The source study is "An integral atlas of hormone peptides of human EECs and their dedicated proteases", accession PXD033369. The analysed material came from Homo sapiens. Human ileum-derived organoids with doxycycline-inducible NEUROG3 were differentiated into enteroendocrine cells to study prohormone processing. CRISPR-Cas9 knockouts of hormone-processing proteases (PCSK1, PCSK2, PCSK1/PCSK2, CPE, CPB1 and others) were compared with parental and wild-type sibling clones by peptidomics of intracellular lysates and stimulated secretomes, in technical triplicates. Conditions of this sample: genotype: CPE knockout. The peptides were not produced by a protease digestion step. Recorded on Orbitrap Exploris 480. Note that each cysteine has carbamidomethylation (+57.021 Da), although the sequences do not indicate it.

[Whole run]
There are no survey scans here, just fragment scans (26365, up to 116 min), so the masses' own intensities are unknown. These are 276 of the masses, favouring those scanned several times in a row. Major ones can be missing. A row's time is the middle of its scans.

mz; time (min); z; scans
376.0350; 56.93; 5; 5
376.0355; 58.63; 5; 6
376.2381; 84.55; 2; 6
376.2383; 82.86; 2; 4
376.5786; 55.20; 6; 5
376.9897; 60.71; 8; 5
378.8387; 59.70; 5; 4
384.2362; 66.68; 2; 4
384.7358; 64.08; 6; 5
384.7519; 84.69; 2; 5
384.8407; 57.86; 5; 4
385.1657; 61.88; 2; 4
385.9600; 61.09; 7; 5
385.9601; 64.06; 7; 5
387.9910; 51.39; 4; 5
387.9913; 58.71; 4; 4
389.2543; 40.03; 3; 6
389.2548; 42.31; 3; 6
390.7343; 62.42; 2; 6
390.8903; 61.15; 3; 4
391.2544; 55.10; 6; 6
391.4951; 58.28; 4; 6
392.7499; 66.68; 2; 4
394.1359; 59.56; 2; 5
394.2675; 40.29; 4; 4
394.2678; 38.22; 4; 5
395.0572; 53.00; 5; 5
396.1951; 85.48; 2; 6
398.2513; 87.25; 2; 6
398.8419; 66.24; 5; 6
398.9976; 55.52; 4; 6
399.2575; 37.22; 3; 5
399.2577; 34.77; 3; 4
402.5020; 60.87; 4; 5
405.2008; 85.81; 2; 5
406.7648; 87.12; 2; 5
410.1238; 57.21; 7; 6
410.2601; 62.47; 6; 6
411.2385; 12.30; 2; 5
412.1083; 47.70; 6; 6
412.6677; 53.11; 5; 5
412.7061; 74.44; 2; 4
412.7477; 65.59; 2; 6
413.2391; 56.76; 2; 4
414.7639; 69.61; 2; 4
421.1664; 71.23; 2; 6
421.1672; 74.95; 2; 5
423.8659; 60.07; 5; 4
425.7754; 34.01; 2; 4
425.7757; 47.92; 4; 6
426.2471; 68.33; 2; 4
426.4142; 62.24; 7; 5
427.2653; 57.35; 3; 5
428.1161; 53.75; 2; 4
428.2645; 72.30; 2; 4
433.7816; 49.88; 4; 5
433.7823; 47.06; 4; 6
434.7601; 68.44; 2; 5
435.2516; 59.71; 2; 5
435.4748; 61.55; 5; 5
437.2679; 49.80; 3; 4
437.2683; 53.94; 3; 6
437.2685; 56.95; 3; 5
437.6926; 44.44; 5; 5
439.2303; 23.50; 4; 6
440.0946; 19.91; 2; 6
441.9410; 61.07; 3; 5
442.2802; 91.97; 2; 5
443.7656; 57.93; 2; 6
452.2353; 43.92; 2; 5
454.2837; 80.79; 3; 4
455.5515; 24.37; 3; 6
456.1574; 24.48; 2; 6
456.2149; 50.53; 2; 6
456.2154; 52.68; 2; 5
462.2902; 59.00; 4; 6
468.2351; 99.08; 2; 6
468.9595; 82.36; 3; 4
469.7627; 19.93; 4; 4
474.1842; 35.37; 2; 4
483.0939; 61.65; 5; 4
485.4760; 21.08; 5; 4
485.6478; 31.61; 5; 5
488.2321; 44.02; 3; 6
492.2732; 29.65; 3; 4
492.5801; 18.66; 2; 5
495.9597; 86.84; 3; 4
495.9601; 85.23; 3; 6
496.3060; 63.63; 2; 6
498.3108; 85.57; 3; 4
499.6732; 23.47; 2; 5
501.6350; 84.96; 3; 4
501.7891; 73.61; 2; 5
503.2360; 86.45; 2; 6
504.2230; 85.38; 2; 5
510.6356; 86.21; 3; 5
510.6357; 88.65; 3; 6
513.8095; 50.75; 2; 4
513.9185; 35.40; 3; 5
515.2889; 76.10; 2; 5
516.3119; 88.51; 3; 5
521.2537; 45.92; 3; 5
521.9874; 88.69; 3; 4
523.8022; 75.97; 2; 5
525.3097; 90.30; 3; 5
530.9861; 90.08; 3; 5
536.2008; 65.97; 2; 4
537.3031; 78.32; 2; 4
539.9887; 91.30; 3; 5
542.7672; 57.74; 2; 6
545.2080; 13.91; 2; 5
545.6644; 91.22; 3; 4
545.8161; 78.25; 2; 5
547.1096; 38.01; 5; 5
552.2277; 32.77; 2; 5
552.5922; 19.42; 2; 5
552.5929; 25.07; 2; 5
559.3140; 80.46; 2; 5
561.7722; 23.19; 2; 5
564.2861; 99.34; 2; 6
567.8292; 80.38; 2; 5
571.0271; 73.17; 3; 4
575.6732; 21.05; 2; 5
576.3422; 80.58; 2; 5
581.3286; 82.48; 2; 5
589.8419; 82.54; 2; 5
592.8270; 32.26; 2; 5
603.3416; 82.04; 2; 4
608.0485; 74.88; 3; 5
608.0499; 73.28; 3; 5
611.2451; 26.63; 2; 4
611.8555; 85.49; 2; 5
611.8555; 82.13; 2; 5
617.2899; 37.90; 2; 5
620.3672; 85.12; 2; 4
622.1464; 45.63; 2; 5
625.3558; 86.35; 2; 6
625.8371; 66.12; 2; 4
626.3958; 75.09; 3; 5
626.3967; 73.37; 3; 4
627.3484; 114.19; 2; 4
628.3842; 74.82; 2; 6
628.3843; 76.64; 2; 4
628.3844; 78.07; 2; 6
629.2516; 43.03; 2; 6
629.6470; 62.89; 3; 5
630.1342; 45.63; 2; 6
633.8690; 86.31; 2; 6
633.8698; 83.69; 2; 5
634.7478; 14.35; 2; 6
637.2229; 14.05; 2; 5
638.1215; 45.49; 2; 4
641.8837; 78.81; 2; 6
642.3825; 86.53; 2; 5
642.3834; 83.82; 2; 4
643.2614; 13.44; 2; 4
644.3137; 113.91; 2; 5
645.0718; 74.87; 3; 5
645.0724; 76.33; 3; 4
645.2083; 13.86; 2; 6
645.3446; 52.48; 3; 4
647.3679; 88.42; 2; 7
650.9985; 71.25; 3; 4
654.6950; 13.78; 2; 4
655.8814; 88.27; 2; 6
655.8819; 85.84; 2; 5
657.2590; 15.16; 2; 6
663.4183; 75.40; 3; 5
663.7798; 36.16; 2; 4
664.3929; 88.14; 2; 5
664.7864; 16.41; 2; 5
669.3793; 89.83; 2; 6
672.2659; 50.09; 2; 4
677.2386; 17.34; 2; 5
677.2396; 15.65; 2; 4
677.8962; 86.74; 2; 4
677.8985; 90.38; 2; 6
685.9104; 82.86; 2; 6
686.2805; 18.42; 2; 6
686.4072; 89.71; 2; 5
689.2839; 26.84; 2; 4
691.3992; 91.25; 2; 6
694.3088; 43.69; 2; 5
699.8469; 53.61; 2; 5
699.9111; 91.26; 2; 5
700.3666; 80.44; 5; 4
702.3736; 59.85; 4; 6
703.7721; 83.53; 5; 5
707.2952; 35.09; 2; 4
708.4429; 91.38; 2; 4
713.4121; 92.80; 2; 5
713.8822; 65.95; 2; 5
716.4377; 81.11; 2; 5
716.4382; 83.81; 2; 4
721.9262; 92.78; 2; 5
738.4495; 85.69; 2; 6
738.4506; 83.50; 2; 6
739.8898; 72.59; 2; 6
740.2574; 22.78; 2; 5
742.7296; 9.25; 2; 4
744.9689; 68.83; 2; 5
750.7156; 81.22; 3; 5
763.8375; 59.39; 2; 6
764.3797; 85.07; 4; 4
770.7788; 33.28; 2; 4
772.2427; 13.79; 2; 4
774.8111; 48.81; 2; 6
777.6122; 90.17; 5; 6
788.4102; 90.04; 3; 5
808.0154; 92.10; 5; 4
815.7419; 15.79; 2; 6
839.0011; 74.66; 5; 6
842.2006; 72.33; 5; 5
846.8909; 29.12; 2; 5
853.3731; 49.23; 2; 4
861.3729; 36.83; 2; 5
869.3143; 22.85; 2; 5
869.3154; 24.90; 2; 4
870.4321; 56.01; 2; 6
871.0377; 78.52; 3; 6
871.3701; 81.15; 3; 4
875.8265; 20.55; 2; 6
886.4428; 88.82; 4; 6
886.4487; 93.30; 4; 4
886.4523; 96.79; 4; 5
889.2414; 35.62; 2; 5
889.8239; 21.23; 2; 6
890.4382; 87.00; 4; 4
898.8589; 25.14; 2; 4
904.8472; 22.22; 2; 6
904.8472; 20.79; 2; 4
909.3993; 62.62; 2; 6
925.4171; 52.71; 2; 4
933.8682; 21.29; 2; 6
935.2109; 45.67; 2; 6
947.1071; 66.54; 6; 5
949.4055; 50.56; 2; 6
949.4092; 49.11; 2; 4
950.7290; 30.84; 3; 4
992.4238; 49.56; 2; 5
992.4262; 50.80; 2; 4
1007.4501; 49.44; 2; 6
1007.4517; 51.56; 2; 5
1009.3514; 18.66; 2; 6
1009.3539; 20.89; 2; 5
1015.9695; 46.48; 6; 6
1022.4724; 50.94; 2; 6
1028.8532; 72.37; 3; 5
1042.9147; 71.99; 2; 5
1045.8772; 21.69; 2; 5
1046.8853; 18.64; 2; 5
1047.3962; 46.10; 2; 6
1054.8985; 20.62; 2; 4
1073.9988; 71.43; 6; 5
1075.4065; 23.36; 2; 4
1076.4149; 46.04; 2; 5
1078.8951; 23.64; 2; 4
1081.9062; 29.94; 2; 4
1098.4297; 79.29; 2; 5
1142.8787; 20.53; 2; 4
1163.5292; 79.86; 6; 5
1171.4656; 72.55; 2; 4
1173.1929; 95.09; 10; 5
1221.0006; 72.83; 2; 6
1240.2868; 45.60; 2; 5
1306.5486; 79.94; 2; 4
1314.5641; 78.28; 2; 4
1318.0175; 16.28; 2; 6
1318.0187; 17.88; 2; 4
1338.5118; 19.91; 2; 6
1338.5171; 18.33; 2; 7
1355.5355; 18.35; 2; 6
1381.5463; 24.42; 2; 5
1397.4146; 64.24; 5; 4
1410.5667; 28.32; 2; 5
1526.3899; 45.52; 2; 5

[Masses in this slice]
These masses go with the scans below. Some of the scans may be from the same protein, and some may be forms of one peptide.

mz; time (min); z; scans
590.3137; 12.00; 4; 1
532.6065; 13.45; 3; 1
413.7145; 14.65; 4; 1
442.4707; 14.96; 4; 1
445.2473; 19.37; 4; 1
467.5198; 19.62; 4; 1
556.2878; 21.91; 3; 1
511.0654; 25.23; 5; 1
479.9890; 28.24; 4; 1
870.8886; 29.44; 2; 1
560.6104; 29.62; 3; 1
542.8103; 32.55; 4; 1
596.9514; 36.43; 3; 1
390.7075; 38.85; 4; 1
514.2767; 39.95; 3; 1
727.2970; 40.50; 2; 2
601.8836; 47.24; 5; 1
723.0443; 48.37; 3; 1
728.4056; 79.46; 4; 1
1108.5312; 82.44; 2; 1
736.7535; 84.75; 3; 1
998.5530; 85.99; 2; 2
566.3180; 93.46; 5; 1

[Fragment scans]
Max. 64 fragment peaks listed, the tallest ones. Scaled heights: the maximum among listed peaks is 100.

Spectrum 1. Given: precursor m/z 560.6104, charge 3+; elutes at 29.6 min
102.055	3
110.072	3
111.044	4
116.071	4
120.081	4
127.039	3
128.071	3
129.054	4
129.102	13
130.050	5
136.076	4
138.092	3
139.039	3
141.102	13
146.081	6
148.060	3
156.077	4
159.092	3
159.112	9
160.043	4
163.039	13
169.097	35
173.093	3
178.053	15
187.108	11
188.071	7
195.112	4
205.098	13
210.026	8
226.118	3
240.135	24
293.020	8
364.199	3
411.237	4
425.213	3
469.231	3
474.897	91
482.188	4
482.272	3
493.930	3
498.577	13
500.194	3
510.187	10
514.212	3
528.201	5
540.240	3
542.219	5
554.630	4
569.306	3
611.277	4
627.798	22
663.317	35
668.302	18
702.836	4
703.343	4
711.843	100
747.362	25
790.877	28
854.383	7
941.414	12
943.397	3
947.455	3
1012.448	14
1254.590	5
Explained peaks: 425.213 -> y3 | 540.240 -> y4 | 611.277 -> y5 | 668.302 -> y6 | 854.383 -> y7 | 941.414 -> y8 | 1012.448 -> y9 | 1254.590 -> y12 | 627.798 -> y12++ | 663.317 -> y13++ | 711.843 -> y14++ | 474.897 -> y14+++ | 747.362 -> y15++ | 498.577 -> y15+++ | 790.877 -> y16++ | 187.108 -> b2 | 702.836 -> y14-H2O++ | 169.097 -> b2-H2O | 240.135 -> b3-H2O | 159.112 -> a2 | 226.118 -> internal PAG | 411.237 -> internal PAGGK | 482.272 -> internal PAGGKA | 136.076 -> imm(Y) | 159.092 -> imm(W) | 703.343 -> y14-H2O++ M+1
Peptide call: VSAPAGGKASWGADRSY
Match probability: 99%

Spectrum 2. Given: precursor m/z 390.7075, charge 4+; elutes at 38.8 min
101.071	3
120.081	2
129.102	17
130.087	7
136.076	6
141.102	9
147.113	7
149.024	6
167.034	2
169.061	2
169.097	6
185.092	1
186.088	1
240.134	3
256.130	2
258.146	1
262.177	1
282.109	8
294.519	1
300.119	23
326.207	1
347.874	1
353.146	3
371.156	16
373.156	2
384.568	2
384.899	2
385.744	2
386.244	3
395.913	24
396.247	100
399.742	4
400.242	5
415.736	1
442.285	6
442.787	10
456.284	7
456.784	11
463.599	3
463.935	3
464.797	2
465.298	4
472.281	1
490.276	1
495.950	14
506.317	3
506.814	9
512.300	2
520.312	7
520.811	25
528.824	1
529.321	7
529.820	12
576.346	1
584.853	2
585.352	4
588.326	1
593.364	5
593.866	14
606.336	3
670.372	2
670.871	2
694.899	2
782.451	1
Explained peaks: 588.326 -> y4 | 415.736 -> y6++ | 472.281 -> y7++ | 520.811 -> y8++ | 606.336 -> y10++ | 186.088 -> b2 | 169.061 -> b2-NH3 | 101.071 -> imm(Q) | 136.076 -> imm(Y)
Peptide call: GQYGNPLNKYIRH
Match probability: 90%

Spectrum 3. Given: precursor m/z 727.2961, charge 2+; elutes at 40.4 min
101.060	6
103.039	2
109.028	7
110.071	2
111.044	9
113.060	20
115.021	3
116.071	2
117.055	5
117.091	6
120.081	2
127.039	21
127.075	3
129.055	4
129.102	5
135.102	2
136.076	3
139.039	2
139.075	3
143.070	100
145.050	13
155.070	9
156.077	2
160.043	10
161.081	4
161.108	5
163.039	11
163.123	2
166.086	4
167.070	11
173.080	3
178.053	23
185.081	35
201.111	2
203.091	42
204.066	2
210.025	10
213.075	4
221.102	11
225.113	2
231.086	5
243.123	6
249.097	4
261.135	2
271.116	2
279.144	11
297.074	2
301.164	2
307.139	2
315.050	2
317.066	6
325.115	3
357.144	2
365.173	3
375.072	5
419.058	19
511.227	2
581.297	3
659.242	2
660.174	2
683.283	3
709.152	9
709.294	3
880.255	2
Explained peaks: none made
Peptide call: none found

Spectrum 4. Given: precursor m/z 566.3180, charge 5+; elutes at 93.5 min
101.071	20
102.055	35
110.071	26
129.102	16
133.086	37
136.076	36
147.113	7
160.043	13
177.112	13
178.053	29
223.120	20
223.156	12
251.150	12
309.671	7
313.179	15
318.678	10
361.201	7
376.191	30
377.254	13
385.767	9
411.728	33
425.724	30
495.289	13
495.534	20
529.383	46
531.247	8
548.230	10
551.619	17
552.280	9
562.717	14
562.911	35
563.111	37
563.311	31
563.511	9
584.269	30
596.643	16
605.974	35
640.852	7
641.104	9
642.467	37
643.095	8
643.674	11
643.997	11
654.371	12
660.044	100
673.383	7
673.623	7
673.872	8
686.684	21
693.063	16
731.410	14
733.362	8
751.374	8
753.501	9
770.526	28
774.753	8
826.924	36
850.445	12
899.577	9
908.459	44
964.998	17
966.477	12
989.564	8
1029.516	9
Explained peaks: 147.113 -> y1 | 529.383 -> y4 | 642.467 -> y5 | 770.526 -> y6 | 385.767 -> y6++ | 899.577 -> y7 | 989.564 -> y16++ | 660.044 -> y16+++ | 693.063 -> y17+++ | 731.410 -> y18+++ | 251.150 -> b2 | 318.678 -> b5++ | 751.374 -> b6 | 376.191 -> b6++ | 850.445 -> b7 | 425.724 -> b7++ | 826.924 -> b14++ | 551.619 -> b14+++ | 908.459 -> b15++ | 605.974 -> b15+++ | 964.998 -> b16++ | 643.674 -> b16+++ | 1029.516 -> b17++ | 686.684 -> b17+++ | 129.102 -> y1-H2O | 753.501 -> y6-NH3 | 377.254 -> y6-NH3++ | 361.201 -> b3-H2O | 309.671 -> b5-H2O++ | 733.362 -> b6-H2O | 223.156 -> a2 | 562.717 -> precursor-H2O^5 | 562.911 -> precursor-NH3^5 | 101.071 -> imm(Q) | 102.055 -> imm(E) | 110.071 -> imm(H) | 136.076 -> imm(Y) | 563.111 -> precursor-NH3^5 M+1 | 563.311 -> precursor-NH3^5 M+2 | 563.511 -> precursor-NH3^5 M+3
Peptide call: HIQKEDVPSERYLGYLEQLLRLK
Match probability: 99%

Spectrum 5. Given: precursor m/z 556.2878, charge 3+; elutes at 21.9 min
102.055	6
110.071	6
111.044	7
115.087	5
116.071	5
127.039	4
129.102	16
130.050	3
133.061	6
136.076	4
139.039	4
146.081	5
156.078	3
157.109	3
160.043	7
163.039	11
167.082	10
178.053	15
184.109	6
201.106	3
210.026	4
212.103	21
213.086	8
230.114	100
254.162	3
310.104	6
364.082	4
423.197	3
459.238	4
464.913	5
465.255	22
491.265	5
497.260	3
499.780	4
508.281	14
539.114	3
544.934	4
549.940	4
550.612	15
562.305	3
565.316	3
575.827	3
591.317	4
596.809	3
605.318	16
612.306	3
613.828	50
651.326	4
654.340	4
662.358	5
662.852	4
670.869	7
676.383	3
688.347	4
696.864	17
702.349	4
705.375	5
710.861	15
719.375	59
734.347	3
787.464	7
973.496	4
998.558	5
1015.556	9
Explained peaks: 133.061 -> y1 | 230.114 -> y2 | 254.162 -> b2 | 465.255 -> b4 | 562.305 -> b5 | 787.464 -> b7 | 1015.556 -> b9 | 508.281 -> b9++ | 613.828 -> b11++ | 662.358 -> b12++ | 719.375 -> b13++ | 212.103 -> y2-H2O | 213.086 -> y2-NH3 | 423.197 -> y4-H2O | 605.318 -> b11-NH3++ | 710.861 -> b13-NH3++ | 550.612 -> precursor-NH3+++
Peptide call: RPPNPPKPMPNPNPN
Match probability: 99%

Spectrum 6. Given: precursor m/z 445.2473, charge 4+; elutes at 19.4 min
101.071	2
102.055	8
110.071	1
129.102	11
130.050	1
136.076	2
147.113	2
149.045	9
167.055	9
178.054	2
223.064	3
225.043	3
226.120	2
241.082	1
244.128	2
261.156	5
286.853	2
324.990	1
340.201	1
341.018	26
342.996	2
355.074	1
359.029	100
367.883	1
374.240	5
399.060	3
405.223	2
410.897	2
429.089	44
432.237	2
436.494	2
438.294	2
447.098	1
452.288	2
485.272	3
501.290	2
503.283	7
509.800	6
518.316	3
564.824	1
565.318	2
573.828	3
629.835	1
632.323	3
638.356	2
Explained peaks: 147.113 -> y1 | 261.156 -> y2 | 374.240 -> y3 | 503.283 -> y4 | 632.323 -> y5 | 452.288 -> b7++ | 509.800 -> b8++ | 340.201 -> b8+++ | 573.828 -> b9++ | 638.356 -> b10++ | 129.102 -> y1-H2O | 244.128 -> y2-NH3 | 485.272 -> y4-H2O | 501.290 -> b8-NH3++ | 564.824 -> b9-H2O++ | 565.318 -> b9-NH3++ | 629.835 -> b10-NH3++ | 101.071 -> imm(Q) | 102.055 -> imm(E) | 136.076 -> imm(Y)
Peptide call: KIKEKYIDQEELNK
Match probability: 99%

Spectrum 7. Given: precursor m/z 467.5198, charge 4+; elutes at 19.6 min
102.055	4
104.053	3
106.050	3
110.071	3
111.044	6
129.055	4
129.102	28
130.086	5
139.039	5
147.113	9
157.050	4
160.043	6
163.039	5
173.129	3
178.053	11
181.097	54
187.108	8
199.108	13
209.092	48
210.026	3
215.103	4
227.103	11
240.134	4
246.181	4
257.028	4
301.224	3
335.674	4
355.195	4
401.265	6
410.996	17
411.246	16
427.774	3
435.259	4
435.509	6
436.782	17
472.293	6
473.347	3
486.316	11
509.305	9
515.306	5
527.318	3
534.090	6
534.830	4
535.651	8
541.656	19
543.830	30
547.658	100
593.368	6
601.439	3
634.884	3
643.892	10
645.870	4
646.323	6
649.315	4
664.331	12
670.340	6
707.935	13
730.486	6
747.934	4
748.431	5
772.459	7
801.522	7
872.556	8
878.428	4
Explained peaks: 147.113 -> y1 | 246.181 -> y2 | 173.129 -> y3++ | 473.347 -> y4 | 601.439 -> y5 | 301.224 -> y5++ | 730.486 -> y6 | 801.522 -> y7 | 401.265 -> y7++ | 872.556 -> y8 | 436.782 -> y8++ | 486.316 -> y9++ | 543.830 -> y10++ | 593.368 -> y11++ | 643.892 -> y12++ | 707.935 -> y13++ | 472.293 -> y13+++ | 772.459 -> y14++ | 515.306 -> y14+++ | 547.658 -> y15+++ | 410.996 -> y15++++ | 435.259 -> y16++++ | 227.103 -> b2 | 129.102 -> y1-H2O | 130.086 -> y1-NH3 | 427.774 -> y8-H2O++ | 534.830 -> y10-H2O++ | 634.884 -> y12-H2O++ | 209.092 -> b2-H2O | 664.331 -> b6-H2O | 878.428 -> b8-H2O | 102.055 -> a1 | 199.108 -> a2 | 187.108 -> internal VD-CO | 215.103 -> internal VD | 355.195 -> internal PEK | 670.340 -> internal PEKTVD | 411.246 -> y15++++ M+1 | 435.509 -> y16++++ M+1
Peptide call: EPPEKTVDVAAEKKVVK
Match probability: 99%

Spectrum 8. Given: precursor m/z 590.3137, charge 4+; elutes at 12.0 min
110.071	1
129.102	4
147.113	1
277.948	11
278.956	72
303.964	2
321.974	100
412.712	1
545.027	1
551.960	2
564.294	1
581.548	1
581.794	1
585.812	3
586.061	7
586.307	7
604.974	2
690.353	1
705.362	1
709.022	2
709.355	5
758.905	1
Explained peaks: 147.113 -> y1 | 758.905 -> y14++ | 551.960 -> y15+++ | 705.362 -> b5 | 604.974 -> b15+++ | 129.102 -> y1-H2O | 412.712 -> b6-H2O++ | 585.812 -> precursor-H2O++++ | 586.061 -> precursor-NH3++++ | 110.071 -> imm(H) | 586.307 -> precursor-NH3++++ M+1
Peptide call: YQREKHNGGREEVTKVATQK
Match probability: 60%

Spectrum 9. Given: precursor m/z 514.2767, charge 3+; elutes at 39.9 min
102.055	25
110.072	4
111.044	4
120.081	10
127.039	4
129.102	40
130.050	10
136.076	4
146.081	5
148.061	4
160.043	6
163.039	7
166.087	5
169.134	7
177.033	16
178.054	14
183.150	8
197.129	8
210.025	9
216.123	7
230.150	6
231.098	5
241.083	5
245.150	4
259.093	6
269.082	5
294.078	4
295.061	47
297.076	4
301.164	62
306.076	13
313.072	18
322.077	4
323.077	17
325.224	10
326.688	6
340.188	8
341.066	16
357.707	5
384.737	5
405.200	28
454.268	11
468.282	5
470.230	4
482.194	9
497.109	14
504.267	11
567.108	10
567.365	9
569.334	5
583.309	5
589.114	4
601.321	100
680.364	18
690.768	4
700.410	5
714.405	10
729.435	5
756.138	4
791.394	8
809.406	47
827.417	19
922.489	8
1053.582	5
Explained peaks: 148.061 -> y1 | 405.200 -> y3 | 504.267 -> y4 | 601.321 -> y5 | 301.164 -> y5++ | 714.405 -> y6 | 357.707 -> y6++ | 1053.582 -> y9 | 259.093 -> b2 | 827.417 -> b7 | 130.050 -> y1-H2O | 583.309 -> y5-H2O | 241.083 -> b2-H2O | 470.230 -> b4-H2O | 680.364 -> b6-H2O | 809.406 -> b7-H2O | 922.489 -> b8-H2O | 102.055 -> a1 | 231.098 -> a2 | 169.134 -> internal PV-CO | 197.129 -> internal PV | 230.150 -> internal TK | 325.224 -> internal PVK | 340.188 -> internal PIE | 454.268 -> internal PVKE | 468.282 -> internal KPIE
Peptide call: EETKPIELPVKEE
Match probability: 99%

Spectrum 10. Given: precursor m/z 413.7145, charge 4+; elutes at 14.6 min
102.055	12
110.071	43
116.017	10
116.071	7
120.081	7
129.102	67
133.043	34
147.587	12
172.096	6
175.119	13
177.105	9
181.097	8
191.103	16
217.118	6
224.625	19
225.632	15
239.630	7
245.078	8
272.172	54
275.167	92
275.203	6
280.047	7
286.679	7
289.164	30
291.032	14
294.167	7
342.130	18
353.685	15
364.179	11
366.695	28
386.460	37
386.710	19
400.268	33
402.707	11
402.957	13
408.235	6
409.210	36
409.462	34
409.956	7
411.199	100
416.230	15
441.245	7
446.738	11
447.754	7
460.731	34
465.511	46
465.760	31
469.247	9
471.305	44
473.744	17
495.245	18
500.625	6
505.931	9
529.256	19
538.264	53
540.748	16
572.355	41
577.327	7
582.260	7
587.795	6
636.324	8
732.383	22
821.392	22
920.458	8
Explained peaks: 175.119 -> y1 | 272.172 -> y2 | 400.268 -> y3 | 471.305 -> y4 | 572.355 -> y5 | 286.679 -> y5++ | 732.383 -> y6 | 366.695 -> y6++ | 416.230 -> y7++ | 473.744 -> y8++ | 538.264 -> y9++ | 587.795 -> y10++ | 636.324 -> y11++ | 294.167 -> b2 | 147.587 -> b2++ | 191.103 -> b3++ | 239.630 -> b4++ | 577.327 -> b5 | 289.164 -> b5++ | 353.685 -> b6++ | 821.392 -> b7 | 411.199 -> b7++ | 920.458 -> b8 | 460.731 -> b8++ | 540.748 -> b9++ | 529.256 -> y9-H2O++ | 582.260 -> b10-H2O++ | 409.210 -> precursor-H2O++++ | 409.462 -> precursor-NH3++++ | 245.078 -> internal ED | 102.055 -> imm(E) | 110.071 -> imm(H) | 133.043 -> imm(C(cam))
Peptide call: HRSPVEDVCTAKPR
Match probability: 99%

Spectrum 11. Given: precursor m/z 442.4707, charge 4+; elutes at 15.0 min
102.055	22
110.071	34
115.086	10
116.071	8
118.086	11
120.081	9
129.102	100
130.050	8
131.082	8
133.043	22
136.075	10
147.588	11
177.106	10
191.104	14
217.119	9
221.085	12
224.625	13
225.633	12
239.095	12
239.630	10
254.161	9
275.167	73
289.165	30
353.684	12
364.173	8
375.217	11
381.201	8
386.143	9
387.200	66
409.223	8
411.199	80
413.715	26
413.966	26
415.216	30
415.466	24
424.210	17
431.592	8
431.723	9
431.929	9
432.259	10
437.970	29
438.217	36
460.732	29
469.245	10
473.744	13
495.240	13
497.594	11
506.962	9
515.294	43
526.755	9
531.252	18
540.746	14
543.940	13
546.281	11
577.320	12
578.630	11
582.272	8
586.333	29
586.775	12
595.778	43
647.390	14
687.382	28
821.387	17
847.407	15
Relative to scan 10, the neutral mass is about 115.02 Da heavier. Recurring here: that scan's b4++, b5, b5++, b6++, b7, b7++, b8++ and b9++. Shifted by that mass: that scan's y2 to 387.200 (y3 here), y3 to 515.294 (y4 here), y4 to 586.333 (y5 here), y5 to 687.382 (y6 here), y6 to 847.407 (y7 here).
Explained peaks: 387.200 -> y3 | 515.294 -> y4 | 586.333 -> y5 | 687.382 -> y6 | 847.407 -> y7 | 424.210 -> y7++ | 473.744 -> y8++ | 531.252 -> y9++ | 595.778 -> y10++ | 543.940 -> y14+++ | 147.588 -> b2++ | 381.201 -> b3 | 191.104 -> b3++ | 239.630 -> b4++ | 577.320 -> b5 | 289.165 -> b5++ | 353.684 -> b6++ | 821.387 -> b7 | 411.199 -> b7++ | 460.732 -> b8++ | 540.746 -> b9++ | 586.775 -> y10-H2O++ | 364.173 -> b3-NH3 | 582.272 -> b10-H2O++ | 437.970 -> precursor-H2O++++ | 438.217 -> precursor-NH3++++ | 254.161 -> internal PR | 102.055 -> imm(E) | 110.071 -> imm(H) | 133.043 -> imm(C(cam))
Peptide call: HRSPVEDVCTAKPRD
Match probability: 99%

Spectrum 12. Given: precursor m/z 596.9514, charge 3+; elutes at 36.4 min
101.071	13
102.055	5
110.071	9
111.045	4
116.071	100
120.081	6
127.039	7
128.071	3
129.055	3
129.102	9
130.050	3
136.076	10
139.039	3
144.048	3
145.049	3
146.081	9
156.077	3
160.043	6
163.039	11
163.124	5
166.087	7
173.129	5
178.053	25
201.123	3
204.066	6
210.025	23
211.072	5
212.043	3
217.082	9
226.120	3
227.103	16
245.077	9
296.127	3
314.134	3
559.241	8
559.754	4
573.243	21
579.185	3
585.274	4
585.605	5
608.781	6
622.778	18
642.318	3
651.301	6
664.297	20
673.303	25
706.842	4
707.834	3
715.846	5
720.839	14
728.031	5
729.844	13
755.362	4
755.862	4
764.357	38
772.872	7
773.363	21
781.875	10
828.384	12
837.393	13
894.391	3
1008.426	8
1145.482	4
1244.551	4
Explained peaks: 116.071 -> y1 | 245.077 -> b2 | 894.391 -> b7 | 1008.426 -> b8 | 1145.482 -> b9 | 573.243 -> b9++ | 1244.551 -> b10 | 622.778 -> b10++ | 673.303 -> b11++ | 729.844 -> b12++ | 773.363 -> b13++ | 837.393 -> b14++ | 226.120 -> y2-H2O | 227.103 -> y2-NH3 | 314.134 -> y3-NH3 | 664.297 -> b11-H2O++ | 720.839 -> b12-H2O++ | 764.357 -> b13-H2O++ | 828.384 -> b14-H2O++ | 217.082 -> a2 | 173.129 -> internal VT-CO | 201.123 -> internal VT | 101.071 -> imm(Q) | 102.055 -> imm(E) | 110.071 -> imm(H) | 136.076 -> imm(Y)
Peptide call: DEYACRVNHVTLSQP
Match probability: 99%

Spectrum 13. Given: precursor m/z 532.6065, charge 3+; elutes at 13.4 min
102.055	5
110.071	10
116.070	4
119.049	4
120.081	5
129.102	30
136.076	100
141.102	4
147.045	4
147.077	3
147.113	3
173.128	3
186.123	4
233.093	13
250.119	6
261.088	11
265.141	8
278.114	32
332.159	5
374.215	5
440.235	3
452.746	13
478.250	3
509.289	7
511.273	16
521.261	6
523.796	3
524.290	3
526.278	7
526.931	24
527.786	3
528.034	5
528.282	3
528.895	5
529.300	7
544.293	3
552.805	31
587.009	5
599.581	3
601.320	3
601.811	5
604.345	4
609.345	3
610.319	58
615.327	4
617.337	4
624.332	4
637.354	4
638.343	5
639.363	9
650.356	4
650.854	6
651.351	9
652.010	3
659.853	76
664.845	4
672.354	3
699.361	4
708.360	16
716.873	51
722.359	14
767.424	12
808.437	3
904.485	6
Explained peaks: 374.215 -> y3 | 511.273 -> y4 | 639.363 -> y5 | 767.424 -> y6 | 904.485 -> y7 | 452.746 -> y7++ | 509.289 -> y8++ | 552.805 -> y9++ | 610.319 -> y10++ | 659.853 -> y11++ | 440.235 -> y11+++ | 716.873 -> y12++ | 478.250 -> y12+++ | 278.114 -> b2 | 544.293 -> y9-NH3++ | 708.360 -> y12-NH3++ | 261.088 -> b2-NH3 | 250.119 -> a2 | 526.931 -> precursor-NH3+++ | 110.071 -> imm(H) | 136.076 -> imm(Y)
Peptide call: YNVDSLHQKHQRA
Match probability: 99%

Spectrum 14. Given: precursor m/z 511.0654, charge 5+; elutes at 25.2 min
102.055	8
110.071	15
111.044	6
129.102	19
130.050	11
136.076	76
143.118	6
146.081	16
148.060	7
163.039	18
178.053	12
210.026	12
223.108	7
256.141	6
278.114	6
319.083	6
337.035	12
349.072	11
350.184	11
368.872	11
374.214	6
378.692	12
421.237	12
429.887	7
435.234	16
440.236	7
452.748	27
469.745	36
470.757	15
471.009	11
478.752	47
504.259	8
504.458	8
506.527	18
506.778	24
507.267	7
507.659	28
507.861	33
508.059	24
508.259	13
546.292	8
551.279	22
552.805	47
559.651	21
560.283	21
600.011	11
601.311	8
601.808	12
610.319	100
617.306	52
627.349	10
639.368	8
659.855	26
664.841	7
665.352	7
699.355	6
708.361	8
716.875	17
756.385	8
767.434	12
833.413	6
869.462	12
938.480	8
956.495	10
Against scan 13, this peptide measures about 955.49 Da heavier. The peaks in common include that scan's y5, y6, y7++, y9++, y10++, y11++, y11+++ and y12++.
Explained peaks: 374.214 -> y3 | 256.141 -> y4++ | 639.368 -> y5 | 767.434 -> y6 | 452.748 -> y7++ | 552.805 -> y9++ | 368.872 -> y9+++ | 610.319 -> y10++ | 659.855 -> y11++ | 440.236 -> y11+++ | 716.875 -> y12++ | 699.355 -> b5 | 350.184 -> b5++ | 756.385 -> b6 | 378.692 -> b6++ | 869.462 -> b7 | 435.234 -> b7++ | 956.495 -> b8 | 478.752 -> b8++ | 560.283 -> b9++ | 617.306 -> b10++ | 601.311 -> y10-H2O++ | 601.808 -> y10-NH3++ | 708.361 -> y12-NH3++ | 833.413 -> y14-NH3++ | 938.480 -> b8-H2O | 469.745 -> b8-H2O++ | 551.279 -> b9-H2O++ | 507.659 -> precursor-NH3^5 | 278.114 -> internal YN | 102.055 -> imm(E) | 110.071 -> imm(H) | 136.076 -> imm(Y) | 507.861 -> precursor-NH3^5 M+1 | 508.059 -> precursor-NH3^5 M+2 | 508.259 -> precursor-NH3^5 M+3
Peptide call: IRHYEGLSYNVDSLHQKHQRA
Match probability: 99%

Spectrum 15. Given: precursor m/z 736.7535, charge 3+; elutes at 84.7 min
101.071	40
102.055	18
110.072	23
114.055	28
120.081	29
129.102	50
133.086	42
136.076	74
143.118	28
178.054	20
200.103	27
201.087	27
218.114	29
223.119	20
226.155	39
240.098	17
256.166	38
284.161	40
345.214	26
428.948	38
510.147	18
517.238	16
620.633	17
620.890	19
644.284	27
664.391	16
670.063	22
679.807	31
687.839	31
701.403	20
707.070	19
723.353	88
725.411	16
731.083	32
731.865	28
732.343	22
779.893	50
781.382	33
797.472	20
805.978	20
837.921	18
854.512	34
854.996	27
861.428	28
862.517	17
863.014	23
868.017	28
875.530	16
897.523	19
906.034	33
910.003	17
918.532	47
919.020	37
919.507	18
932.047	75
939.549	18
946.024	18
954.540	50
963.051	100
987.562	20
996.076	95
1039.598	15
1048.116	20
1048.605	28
Explained peaks: 218.114 -> y2 | 805.978 -> y14++ | 862.517 -> y15++ | 906.034 -> y16++ | 963.051 -> y17++ | 114.055 -> b1 | 284.161 -> b3 | 868.017 -> b16++ | 932.047 -> b17++ | 996.076 -> b18++ | 200.103 -> y2-H2O | 201.087 -> y2-NH3 | 897.523 -> y16-NH3++ | 954.540 -> y17-NH3++ | 1039.598 -> y19-NH3++ | 781.382 -> b8-NH3 | 987.562 -> b18-NH3++ | 256.166 -> a3 | 731.083 -> precursor-NH3+++ | 101.071 -> imm(Q) | 102.055 -> imm(E) | 863.014 -> y15++ M+1
Peptide call: (+42.01)-AGLNSLEAVKRKIQALQQQA
Match probability: 90%

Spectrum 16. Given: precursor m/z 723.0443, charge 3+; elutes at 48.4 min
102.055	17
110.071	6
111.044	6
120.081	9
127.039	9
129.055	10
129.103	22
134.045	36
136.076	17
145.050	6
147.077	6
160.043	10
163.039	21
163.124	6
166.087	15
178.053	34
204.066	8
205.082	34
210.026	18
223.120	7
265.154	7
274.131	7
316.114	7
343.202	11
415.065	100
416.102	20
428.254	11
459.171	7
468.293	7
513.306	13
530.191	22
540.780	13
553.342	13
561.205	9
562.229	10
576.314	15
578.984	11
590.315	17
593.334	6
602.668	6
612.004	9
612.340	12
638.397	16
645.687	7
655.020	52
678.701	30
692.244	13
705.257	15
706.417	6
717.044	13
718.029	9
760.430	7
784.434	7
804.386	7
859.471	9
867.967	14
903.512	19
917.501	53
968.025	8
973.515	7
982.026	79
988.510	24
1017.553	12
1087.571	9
Explained peaks: 134.045 -> y1 | 205.082 -> y2 | 804.386 -> y7 | 988.510 -> y9 | 1087.571 -> y10 | 540.780 -> b8++ | 590.315 -> b9++ | 760.430 -> b12++ | 867.967 -> b14++ | 917.501 -> b15++ | 982.026 -> b16++ | 1017.553 -> b17++ | 316.114 -> y3-H2O | 859.471 -> b14-NH3++ | 973.515 -> b16-NH3++ | 717.044 -> precursor-H2O+++ | 102.055 -> imm(E) | 120.081 -> imm(F) | 136.076 -> imm(Y)
Peptide call: FRLKYENEVALRQSVEAD
Match probability: 90%

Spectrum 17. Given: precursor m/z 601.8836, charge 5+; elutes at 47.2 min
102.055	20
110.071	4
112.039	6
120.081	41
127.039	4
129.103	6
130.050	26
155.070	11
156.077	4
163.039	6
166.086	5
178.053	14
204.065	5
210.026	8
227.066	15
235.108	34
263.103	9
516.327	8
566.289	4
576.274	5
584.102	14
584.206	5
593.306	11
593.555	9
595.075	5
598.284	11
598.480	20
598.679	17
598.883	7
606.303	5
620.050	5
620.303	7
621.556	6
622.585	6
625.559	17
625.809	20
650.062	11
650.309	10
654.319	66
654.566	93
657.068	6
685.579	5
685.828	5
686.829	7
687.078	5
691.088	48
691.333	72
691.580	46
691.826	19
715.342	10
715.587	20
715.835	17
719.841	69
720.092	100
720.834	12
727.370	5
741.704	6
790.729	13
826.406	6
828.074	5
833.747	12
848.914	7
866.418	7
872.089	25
Explained peaks: 156.077 -> y1 | 606.303 -> y9++ | 727.370 -> y11++ | 848.914 -> y13++ | 741.704 -> y17+++ | 790.729 -> y18+++ | 833.747 -> y19+++ | 872.089 -> y20+++ | 130.050 -> b1 | 227.066 -> b2-H2O | 102.055 -> a1 | 598.284 -> precursor-H2O^5 | 598.480 -> precursor-NH3^5 | 110.071 -> imm(H) | 120.081 -> imm(F) | 598.679 -> precursor-NH3^5 M+1 | 598.883 -> precursor-NH3^5 M+2
Peptide call: (+42.01)-SDFDEFERQLNENKQERDKENRH
Match probability: 90%

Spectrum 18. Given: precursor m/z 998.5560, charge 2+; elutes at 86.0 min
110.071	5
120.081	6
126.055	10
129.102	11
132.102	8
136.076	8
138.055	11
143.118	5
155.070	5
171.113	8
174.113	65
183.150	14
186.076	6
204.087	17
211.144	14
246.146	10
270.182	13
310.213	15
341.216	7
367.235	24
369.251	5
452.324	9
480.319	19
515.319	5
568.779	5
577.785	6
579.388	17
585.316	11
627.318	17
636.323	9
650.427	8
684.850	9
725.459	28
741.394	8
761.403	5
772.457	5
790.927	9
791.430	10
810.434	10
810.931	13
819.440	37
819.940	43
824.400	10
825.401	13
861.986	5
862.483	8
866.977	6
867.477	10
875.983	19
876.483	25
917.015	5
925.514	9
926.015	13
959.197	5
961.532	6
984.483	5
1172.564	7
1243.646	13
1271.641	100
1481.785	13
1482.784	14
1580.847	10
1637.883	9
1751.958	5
Explained peaks: 246.146 -> y3 | 515.319 -> y6 | 725.459 -> y8 | 585.316 -> b4 | 984.483 -> b8 | 1172.564 -> b10 | 1271.641 -> b11 | 636.323 -> b11++ | 684.850 -> b12++ | 1481.785 -> b13 | 741.394 -> b13++ | 1580.847 -> b14 | 790.927 -> b14++ | 1637.883 -> b15 | 819.440 -> b15++ | 875.983 -> b16++ | 925.514 -> b17++ | 577.785 -> b10-H2O++ | 627.318 -> b11-H2O++ | 810.434 -> b15-H2O++ | 810.931 -> b15-NH3++ | 866.977 -> b16-H2O++ | 1243.646 -> a11 | 143.118 -> internal GI-CO | 171.113 -> internal GI | 183.150 -> internal PI-CO | 211.144 -> internal PI | 270.182 -> internal IVG | 310.213 -> internal VPI | 367.235 -> internal PIVG | 369.251 -> internal VGIV | 480.319 -> internal PIVGI | 579.388 -> internal PIVGIV | 791.430 -> b14++ M+1 | 819.940 -> b15++ M+1 | 867.477 -> b16-H2O++ M+1 | 876.483 -> b16++ M+1 | 926.015 -> b17++ M+1 | 1482.784 -> b13 M+1
Peptide call: LRWEPSSQSTVPIVGIVAG
Match probability: 90%

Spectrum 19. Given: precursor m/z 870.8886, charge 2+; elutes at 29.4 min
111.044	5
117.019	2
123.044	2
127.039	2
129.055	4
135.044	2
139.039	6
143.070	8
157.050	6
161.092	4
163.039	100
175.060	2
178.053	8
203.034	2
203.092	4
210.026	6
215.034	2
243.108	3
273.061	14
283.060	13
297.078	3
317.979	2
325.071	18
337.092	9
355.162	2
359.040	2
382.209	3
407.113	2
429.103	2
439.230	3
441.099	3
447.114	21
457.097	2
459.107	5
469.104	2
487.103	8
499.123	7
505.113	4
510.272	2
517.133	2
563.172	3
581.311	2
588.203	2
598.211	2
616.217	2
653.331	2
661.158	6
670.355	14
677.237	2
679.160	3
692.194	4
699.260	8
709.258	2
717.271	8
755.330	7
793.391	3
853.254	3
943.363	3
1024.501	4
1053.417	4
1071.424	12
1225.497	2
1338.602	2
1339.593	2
Explained peaks: 161.092 -> y2 | 670.355 -> y8 | 1024.501 -> y11 | 616.217 -> b7 | 717.271 -> b8 | 943.363 -> b10 | 1071.424 -> b11 | 1225.497 -> b13 | 1338.602 -> b14 | 653.331 -> y8-NH3 | 598.211 -> b7-H2O | 699.260 -> b8-H2O | 1053.417 -> b11-H2O
Peptide call: EGEGGGETPEQPGLNGAAA
Match probability: 90%

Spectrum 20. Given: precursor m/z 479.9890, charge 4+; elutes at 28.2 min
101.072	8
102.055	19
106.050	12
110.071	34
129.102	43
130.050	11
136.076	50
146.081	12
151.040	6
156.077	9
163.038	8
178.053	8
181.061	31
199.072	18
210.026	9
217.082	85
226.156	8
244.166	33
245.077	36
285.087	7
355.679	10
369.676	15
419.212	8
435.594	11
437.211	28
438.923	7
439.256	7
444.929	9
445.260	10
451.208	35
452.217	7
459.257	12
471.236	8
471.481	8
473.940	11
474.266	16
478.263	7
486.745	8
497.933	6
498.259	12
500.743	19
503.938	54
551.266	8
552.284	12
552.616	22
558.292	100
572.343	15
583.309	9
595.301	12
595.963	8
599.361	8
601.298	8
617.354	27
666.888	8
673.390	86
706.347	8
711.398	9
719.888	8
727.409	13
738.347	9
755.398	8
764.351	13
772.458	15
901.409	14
Explained peaks: 244.166 -> y2 | 459.257 -> y4 | 572.343 -> y5 | 673.390 -> y6 | 772.458 -> y7 | 719.888 -> y12++ | 755.398 -> y13++ | 503.938 -> y13+++ | 558.292 -> y14+++ | 245.077 -> b2 | 129.102 -> y1-H2O | 226.156 -> y2-H2O | 764.351 -> b13-H2O++ | 217.082 -> a2 | 101.072 -> imm(Q) | 102.055 -> imm(E) | 110.071 -> imm(H) | 136.076 -> imm(Y)
Peptide call: DEYACRVNHVTLSQPK
Match probability: 99%

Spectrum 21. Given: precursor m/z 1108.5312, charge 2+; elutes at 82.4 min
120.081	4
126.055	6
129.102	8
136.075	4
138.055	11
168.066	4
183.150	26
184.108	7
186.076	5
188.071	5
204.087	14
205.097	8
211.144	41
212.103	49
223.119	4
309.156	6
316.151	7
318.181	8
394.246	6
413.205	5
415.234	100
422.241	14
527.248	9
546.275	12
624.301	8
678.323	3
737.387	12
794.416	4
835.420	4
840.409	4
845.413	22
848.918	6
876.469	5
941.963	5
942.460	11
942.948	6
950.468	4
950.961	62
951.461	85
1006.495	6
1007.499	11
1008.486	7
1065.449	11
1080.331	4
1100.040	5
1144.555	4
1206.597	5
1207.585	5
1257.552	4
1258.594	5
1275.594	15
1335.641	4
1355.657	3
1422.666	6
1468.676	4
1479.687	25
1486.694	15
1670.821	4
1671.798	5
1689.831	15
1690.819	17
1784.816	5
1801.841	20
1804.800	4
Explained peaks: 205.097 -> y1 | 318.181 -> y2 | 415.234 -> y3 | 546.275 -> y4 | 876.469 -> y7 | 1206.597 -> y10 | 1335.641 -> y11 | 1422.666 -> y12 | 1479.687 -> y13 | 1689.831 -> y15 | 845.413 -> y15++ | 950.961 -> y17++ | 1007.499 -> y18++ | 316.151 -> b3 | 413.205 -> b4 | 527.248 -> b5 | 624.301 -> b6 | 737.387 -> b7 | 794.416 -> b8 | 1468.676 -> b14 | 1801.841 -> b17 | 1006.495 -> b19++ | 1671.798 -> y15-H2O | 941.963 -> y17-H2O++ | 942.460 -> y17-NH3++ | 1784.816 -> b17-NH3 | 183.150 -> internal IP-CO | 184.108 -> internal PN-CO | 211.144 -> internal IP | 212.103 -> internal PN | 309.156 -> internal PNP | 422.241 -> internal IPNP | 951.461 -> y17++ M+1
Peptide call: SDIPNPIGSENSEKTTMPLW
Match probability: 99%

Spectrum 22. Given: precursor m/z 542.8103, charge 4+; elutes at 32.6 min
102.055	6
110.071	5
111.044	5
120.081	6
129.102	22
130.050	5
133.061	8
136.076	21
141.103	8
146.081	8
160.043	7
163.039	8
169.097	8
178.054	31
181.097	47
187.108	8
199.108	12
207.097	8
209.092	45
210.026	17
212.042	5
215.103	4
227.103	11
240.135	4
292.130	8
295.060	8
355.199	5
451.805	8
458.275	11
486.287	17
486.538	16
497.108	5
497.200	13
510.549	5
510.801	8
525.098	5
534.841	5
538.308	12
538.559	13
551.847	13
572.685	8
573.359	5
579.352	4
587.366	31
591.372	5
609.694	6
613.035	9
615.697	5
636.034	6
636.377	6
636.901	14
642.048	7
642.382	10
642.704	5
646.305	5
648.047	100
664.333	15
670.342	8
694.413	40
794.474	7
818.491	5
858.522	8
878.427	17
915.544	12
Against scan 7, this peptide measures about 301.16 Da heavier. Recurring here: scan 7's b2. Shifted by that mass, divided by the ion's charge: that scan's y5++ to 451.805 (y8++ here), y7++ to 551.847 (y10++ here), y8++ to 587.366 (y11++ here), y9++ to 636.901 (y12++ here), y10++ to 694.413 (y13++ here).
Explained peaks: 207.097 -> y2 | 451.805 -> y8++ | 551.847 -> y10++ | 587.366 -> y11++ | 636.901 -> y12++ | 694.413 -> y13++ | 794.474 -> y15++ | 858.522 -> y16++ | 572.685 -> y16+++ | 615.697 -> y17+++ | 648.047 -> y18+++ | 486.287 -> y18++++ | 510.549 -> y19++++ | 227.103 -> b2 | 209.092 -> b2-H2O | 664.333 -> b6-H2O | 878.427 -> b8-H2O | 102.055 -> a1 | 199.108 -> a2 | 538.308 -> precursor-H2O++++ | 538.559 -> precursor-NH3++++ | 187.108 -> internal VD-CO | 215.103 -> internal VD | 355.199 -> internal PEK | 670.342 -> internal PEKTVD | 486.538 -> y18++++ M+1 | 510.801 -> y19++++ M+1
Peptide call: EPPEKTVDVAAEKKVVKITS
Match probability: 99%

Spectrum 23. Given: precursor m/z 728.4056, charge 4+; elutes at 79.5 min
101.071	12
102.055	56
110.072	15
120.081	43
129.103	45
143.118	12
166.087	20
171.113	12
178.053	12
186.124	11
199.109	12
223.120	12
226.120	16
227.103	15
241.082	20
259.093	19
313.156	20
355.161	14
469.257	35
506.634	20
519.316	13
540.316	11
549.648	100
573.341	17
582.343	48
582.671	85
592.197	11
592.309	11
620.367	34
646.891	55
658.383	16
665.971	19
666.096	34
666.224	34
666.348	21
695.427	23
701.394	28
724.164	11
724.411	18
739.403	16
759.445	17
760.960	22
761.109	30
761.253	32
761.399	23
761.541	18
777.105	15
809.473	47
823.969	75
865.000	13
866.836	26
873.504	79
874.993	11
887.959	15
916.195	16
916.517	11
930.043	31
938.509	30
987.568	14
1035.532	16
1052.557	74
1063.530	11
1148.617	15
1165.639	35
Explained peaks: 166.087 -> y1 | 313.156 -> y2 | 469.257 -> y3 | 582.343 -> y4 | 695.427 -> y5 | 809.473 -> y6 | 938.509 -> y7 | 1052.557 -> y8 | 1165.639 -> y9 | 519.316 -> b4 | 646.891 -> b11++ | 759.445 -> b13++ | 506.634 -> b13+++ | 823.969 -> b14++ | 549.648 -> b14+++ | 873.504 -> b15++ | 582.671 -> b15+++ | 930.043 -> b16++ | 620.367 -> b16+++ | 658.383 -> b17+++ | 701.394 -> b18+++ | 739.403 -> b19+++ | 777.105 -> b20+++ | 866.836 -> b22+++ | 1035.532 -> y8-NH3 | 1148.617 -> y9-NH3 | 143.118 -> internal GL-CO | 171.113 -> internal GL | 226.120 -> internal PQ | 355.161 -> internal PQE | 101.071 -> imm(Q) | 102.055 -> imm(E) | 110.072 -> imm(H) | 120.081 -> imm(F)
Peptide call: RPKHPIKHQGLPQEVLNENLLRFF
Match probability: 90%

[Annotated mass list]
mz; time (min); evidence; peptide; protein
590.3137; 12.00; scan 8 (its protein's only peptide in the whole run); YQREKHNGGREEVTKVATQK (uncertain); CFC1B (or a close relative), if the peptide is right (rests on one peptide)
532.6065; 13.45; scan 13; YNVDSLHQKHQRA; ADAM10
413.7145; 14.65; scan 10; HRSPVEDVCTAKPR; SERPINC1 of Bos taurus, a contaminant
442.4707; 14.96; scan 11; HRSPVEDVCTAKPRD; SERPINC1 of Bos taurus, a contaminant
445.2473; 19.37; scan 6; KIKEKYIDQEELNK; HSP90AB1 (or a close relative)
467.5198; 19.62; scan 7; EPPEKTVDVAAEKKVVK; SARNP
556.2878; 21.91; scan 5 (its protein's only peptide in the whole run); RPPNPPKPMPNPNPN; CD99 (rests on one peptide)
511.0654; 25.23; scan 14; IRHYEGLSYNVDSLHQKHQRA; ADAM10
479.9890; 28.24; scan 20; DEYACRVNHVTLSQPK; B2M
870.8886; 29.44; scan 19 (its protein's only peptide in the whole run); EGEGGGETPEQPGLNGAAA; EFHD2 (rests on one peptide)
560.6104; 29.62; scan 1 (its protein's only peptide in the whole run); VSAPAGGKASWGADRSY; SEMA4B (rests on one peptide)
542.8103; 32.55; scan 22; EPPEKTVDVAAEKKVVKITS; SARNP
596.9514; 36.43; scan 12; DEYACRVNHVTLSQP; B2M
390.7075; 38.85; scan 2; GQYGNPLNKYIRH; ADAM10
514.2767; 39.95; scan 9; EETKPIELPVKEE; SARNP
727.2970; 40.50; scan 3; unknown; -
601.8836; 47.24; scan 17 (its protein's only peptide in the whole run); (+42.01)-SDFDEFERQLNENKQERDKENRH; U2AF2 (rests on one peptide)
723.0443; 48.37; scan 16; FRLKYENEVALRQSVEAD; KRT10 (or a close relative), a contaminant
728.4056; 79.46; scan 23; RPKHPIKHQGLPQEVLNENLLRFF; CSN1S1 of Bos taurus, a contaminant
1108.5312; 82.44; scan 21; SDIPNPIGSENSEKTTMPLW; CSN1S1 of Bos taurus, a contaminant
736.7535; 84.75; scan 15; (+42.01)-AGLNSLEAVKRKIQALQQQA; TPM4
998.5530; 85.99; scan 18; LRWEPSSQSTVPIVGIVAG; HLA-B
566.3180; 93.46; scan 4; HIQKEDVPSERYLGYLEQLLRLK; CSN1S1 of Bos taurus, a contaminant

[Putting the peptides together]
- Scans 2, 13 and 14: 3 peptides of Disintegrin and metalloproteinase domain-containing protein 10 (ADAM10, O14672). These scans cover residues 19-49 of its 748 residues.
- Scans 4, 21 and 23: 3 peptides of Alpha-S1-casein (CSN1S1, P02662, Bos taurus), a common contaminant. These scans cover residues 16-39, 95-117 and 195-214 of its 214 residues.
- Scans 7, 9 and 22: 3 peptides of SAP domain-containing ribonucleoprotein (SARNP, P82979). These scans cover residues 63-95 of its 210 residues.
- Scans 10 and 11: 2 peptides of Antithrombin-III (SERPINC1, P41361, Bos taurus), a common contaminant. These scans cover residues 33-47 of its 465 residues.
- Scans 12 and 20: 2 peptides of Beta-2-microglobulin (B2M, P61769). These scans cover residues 96-111 of its 119 residues.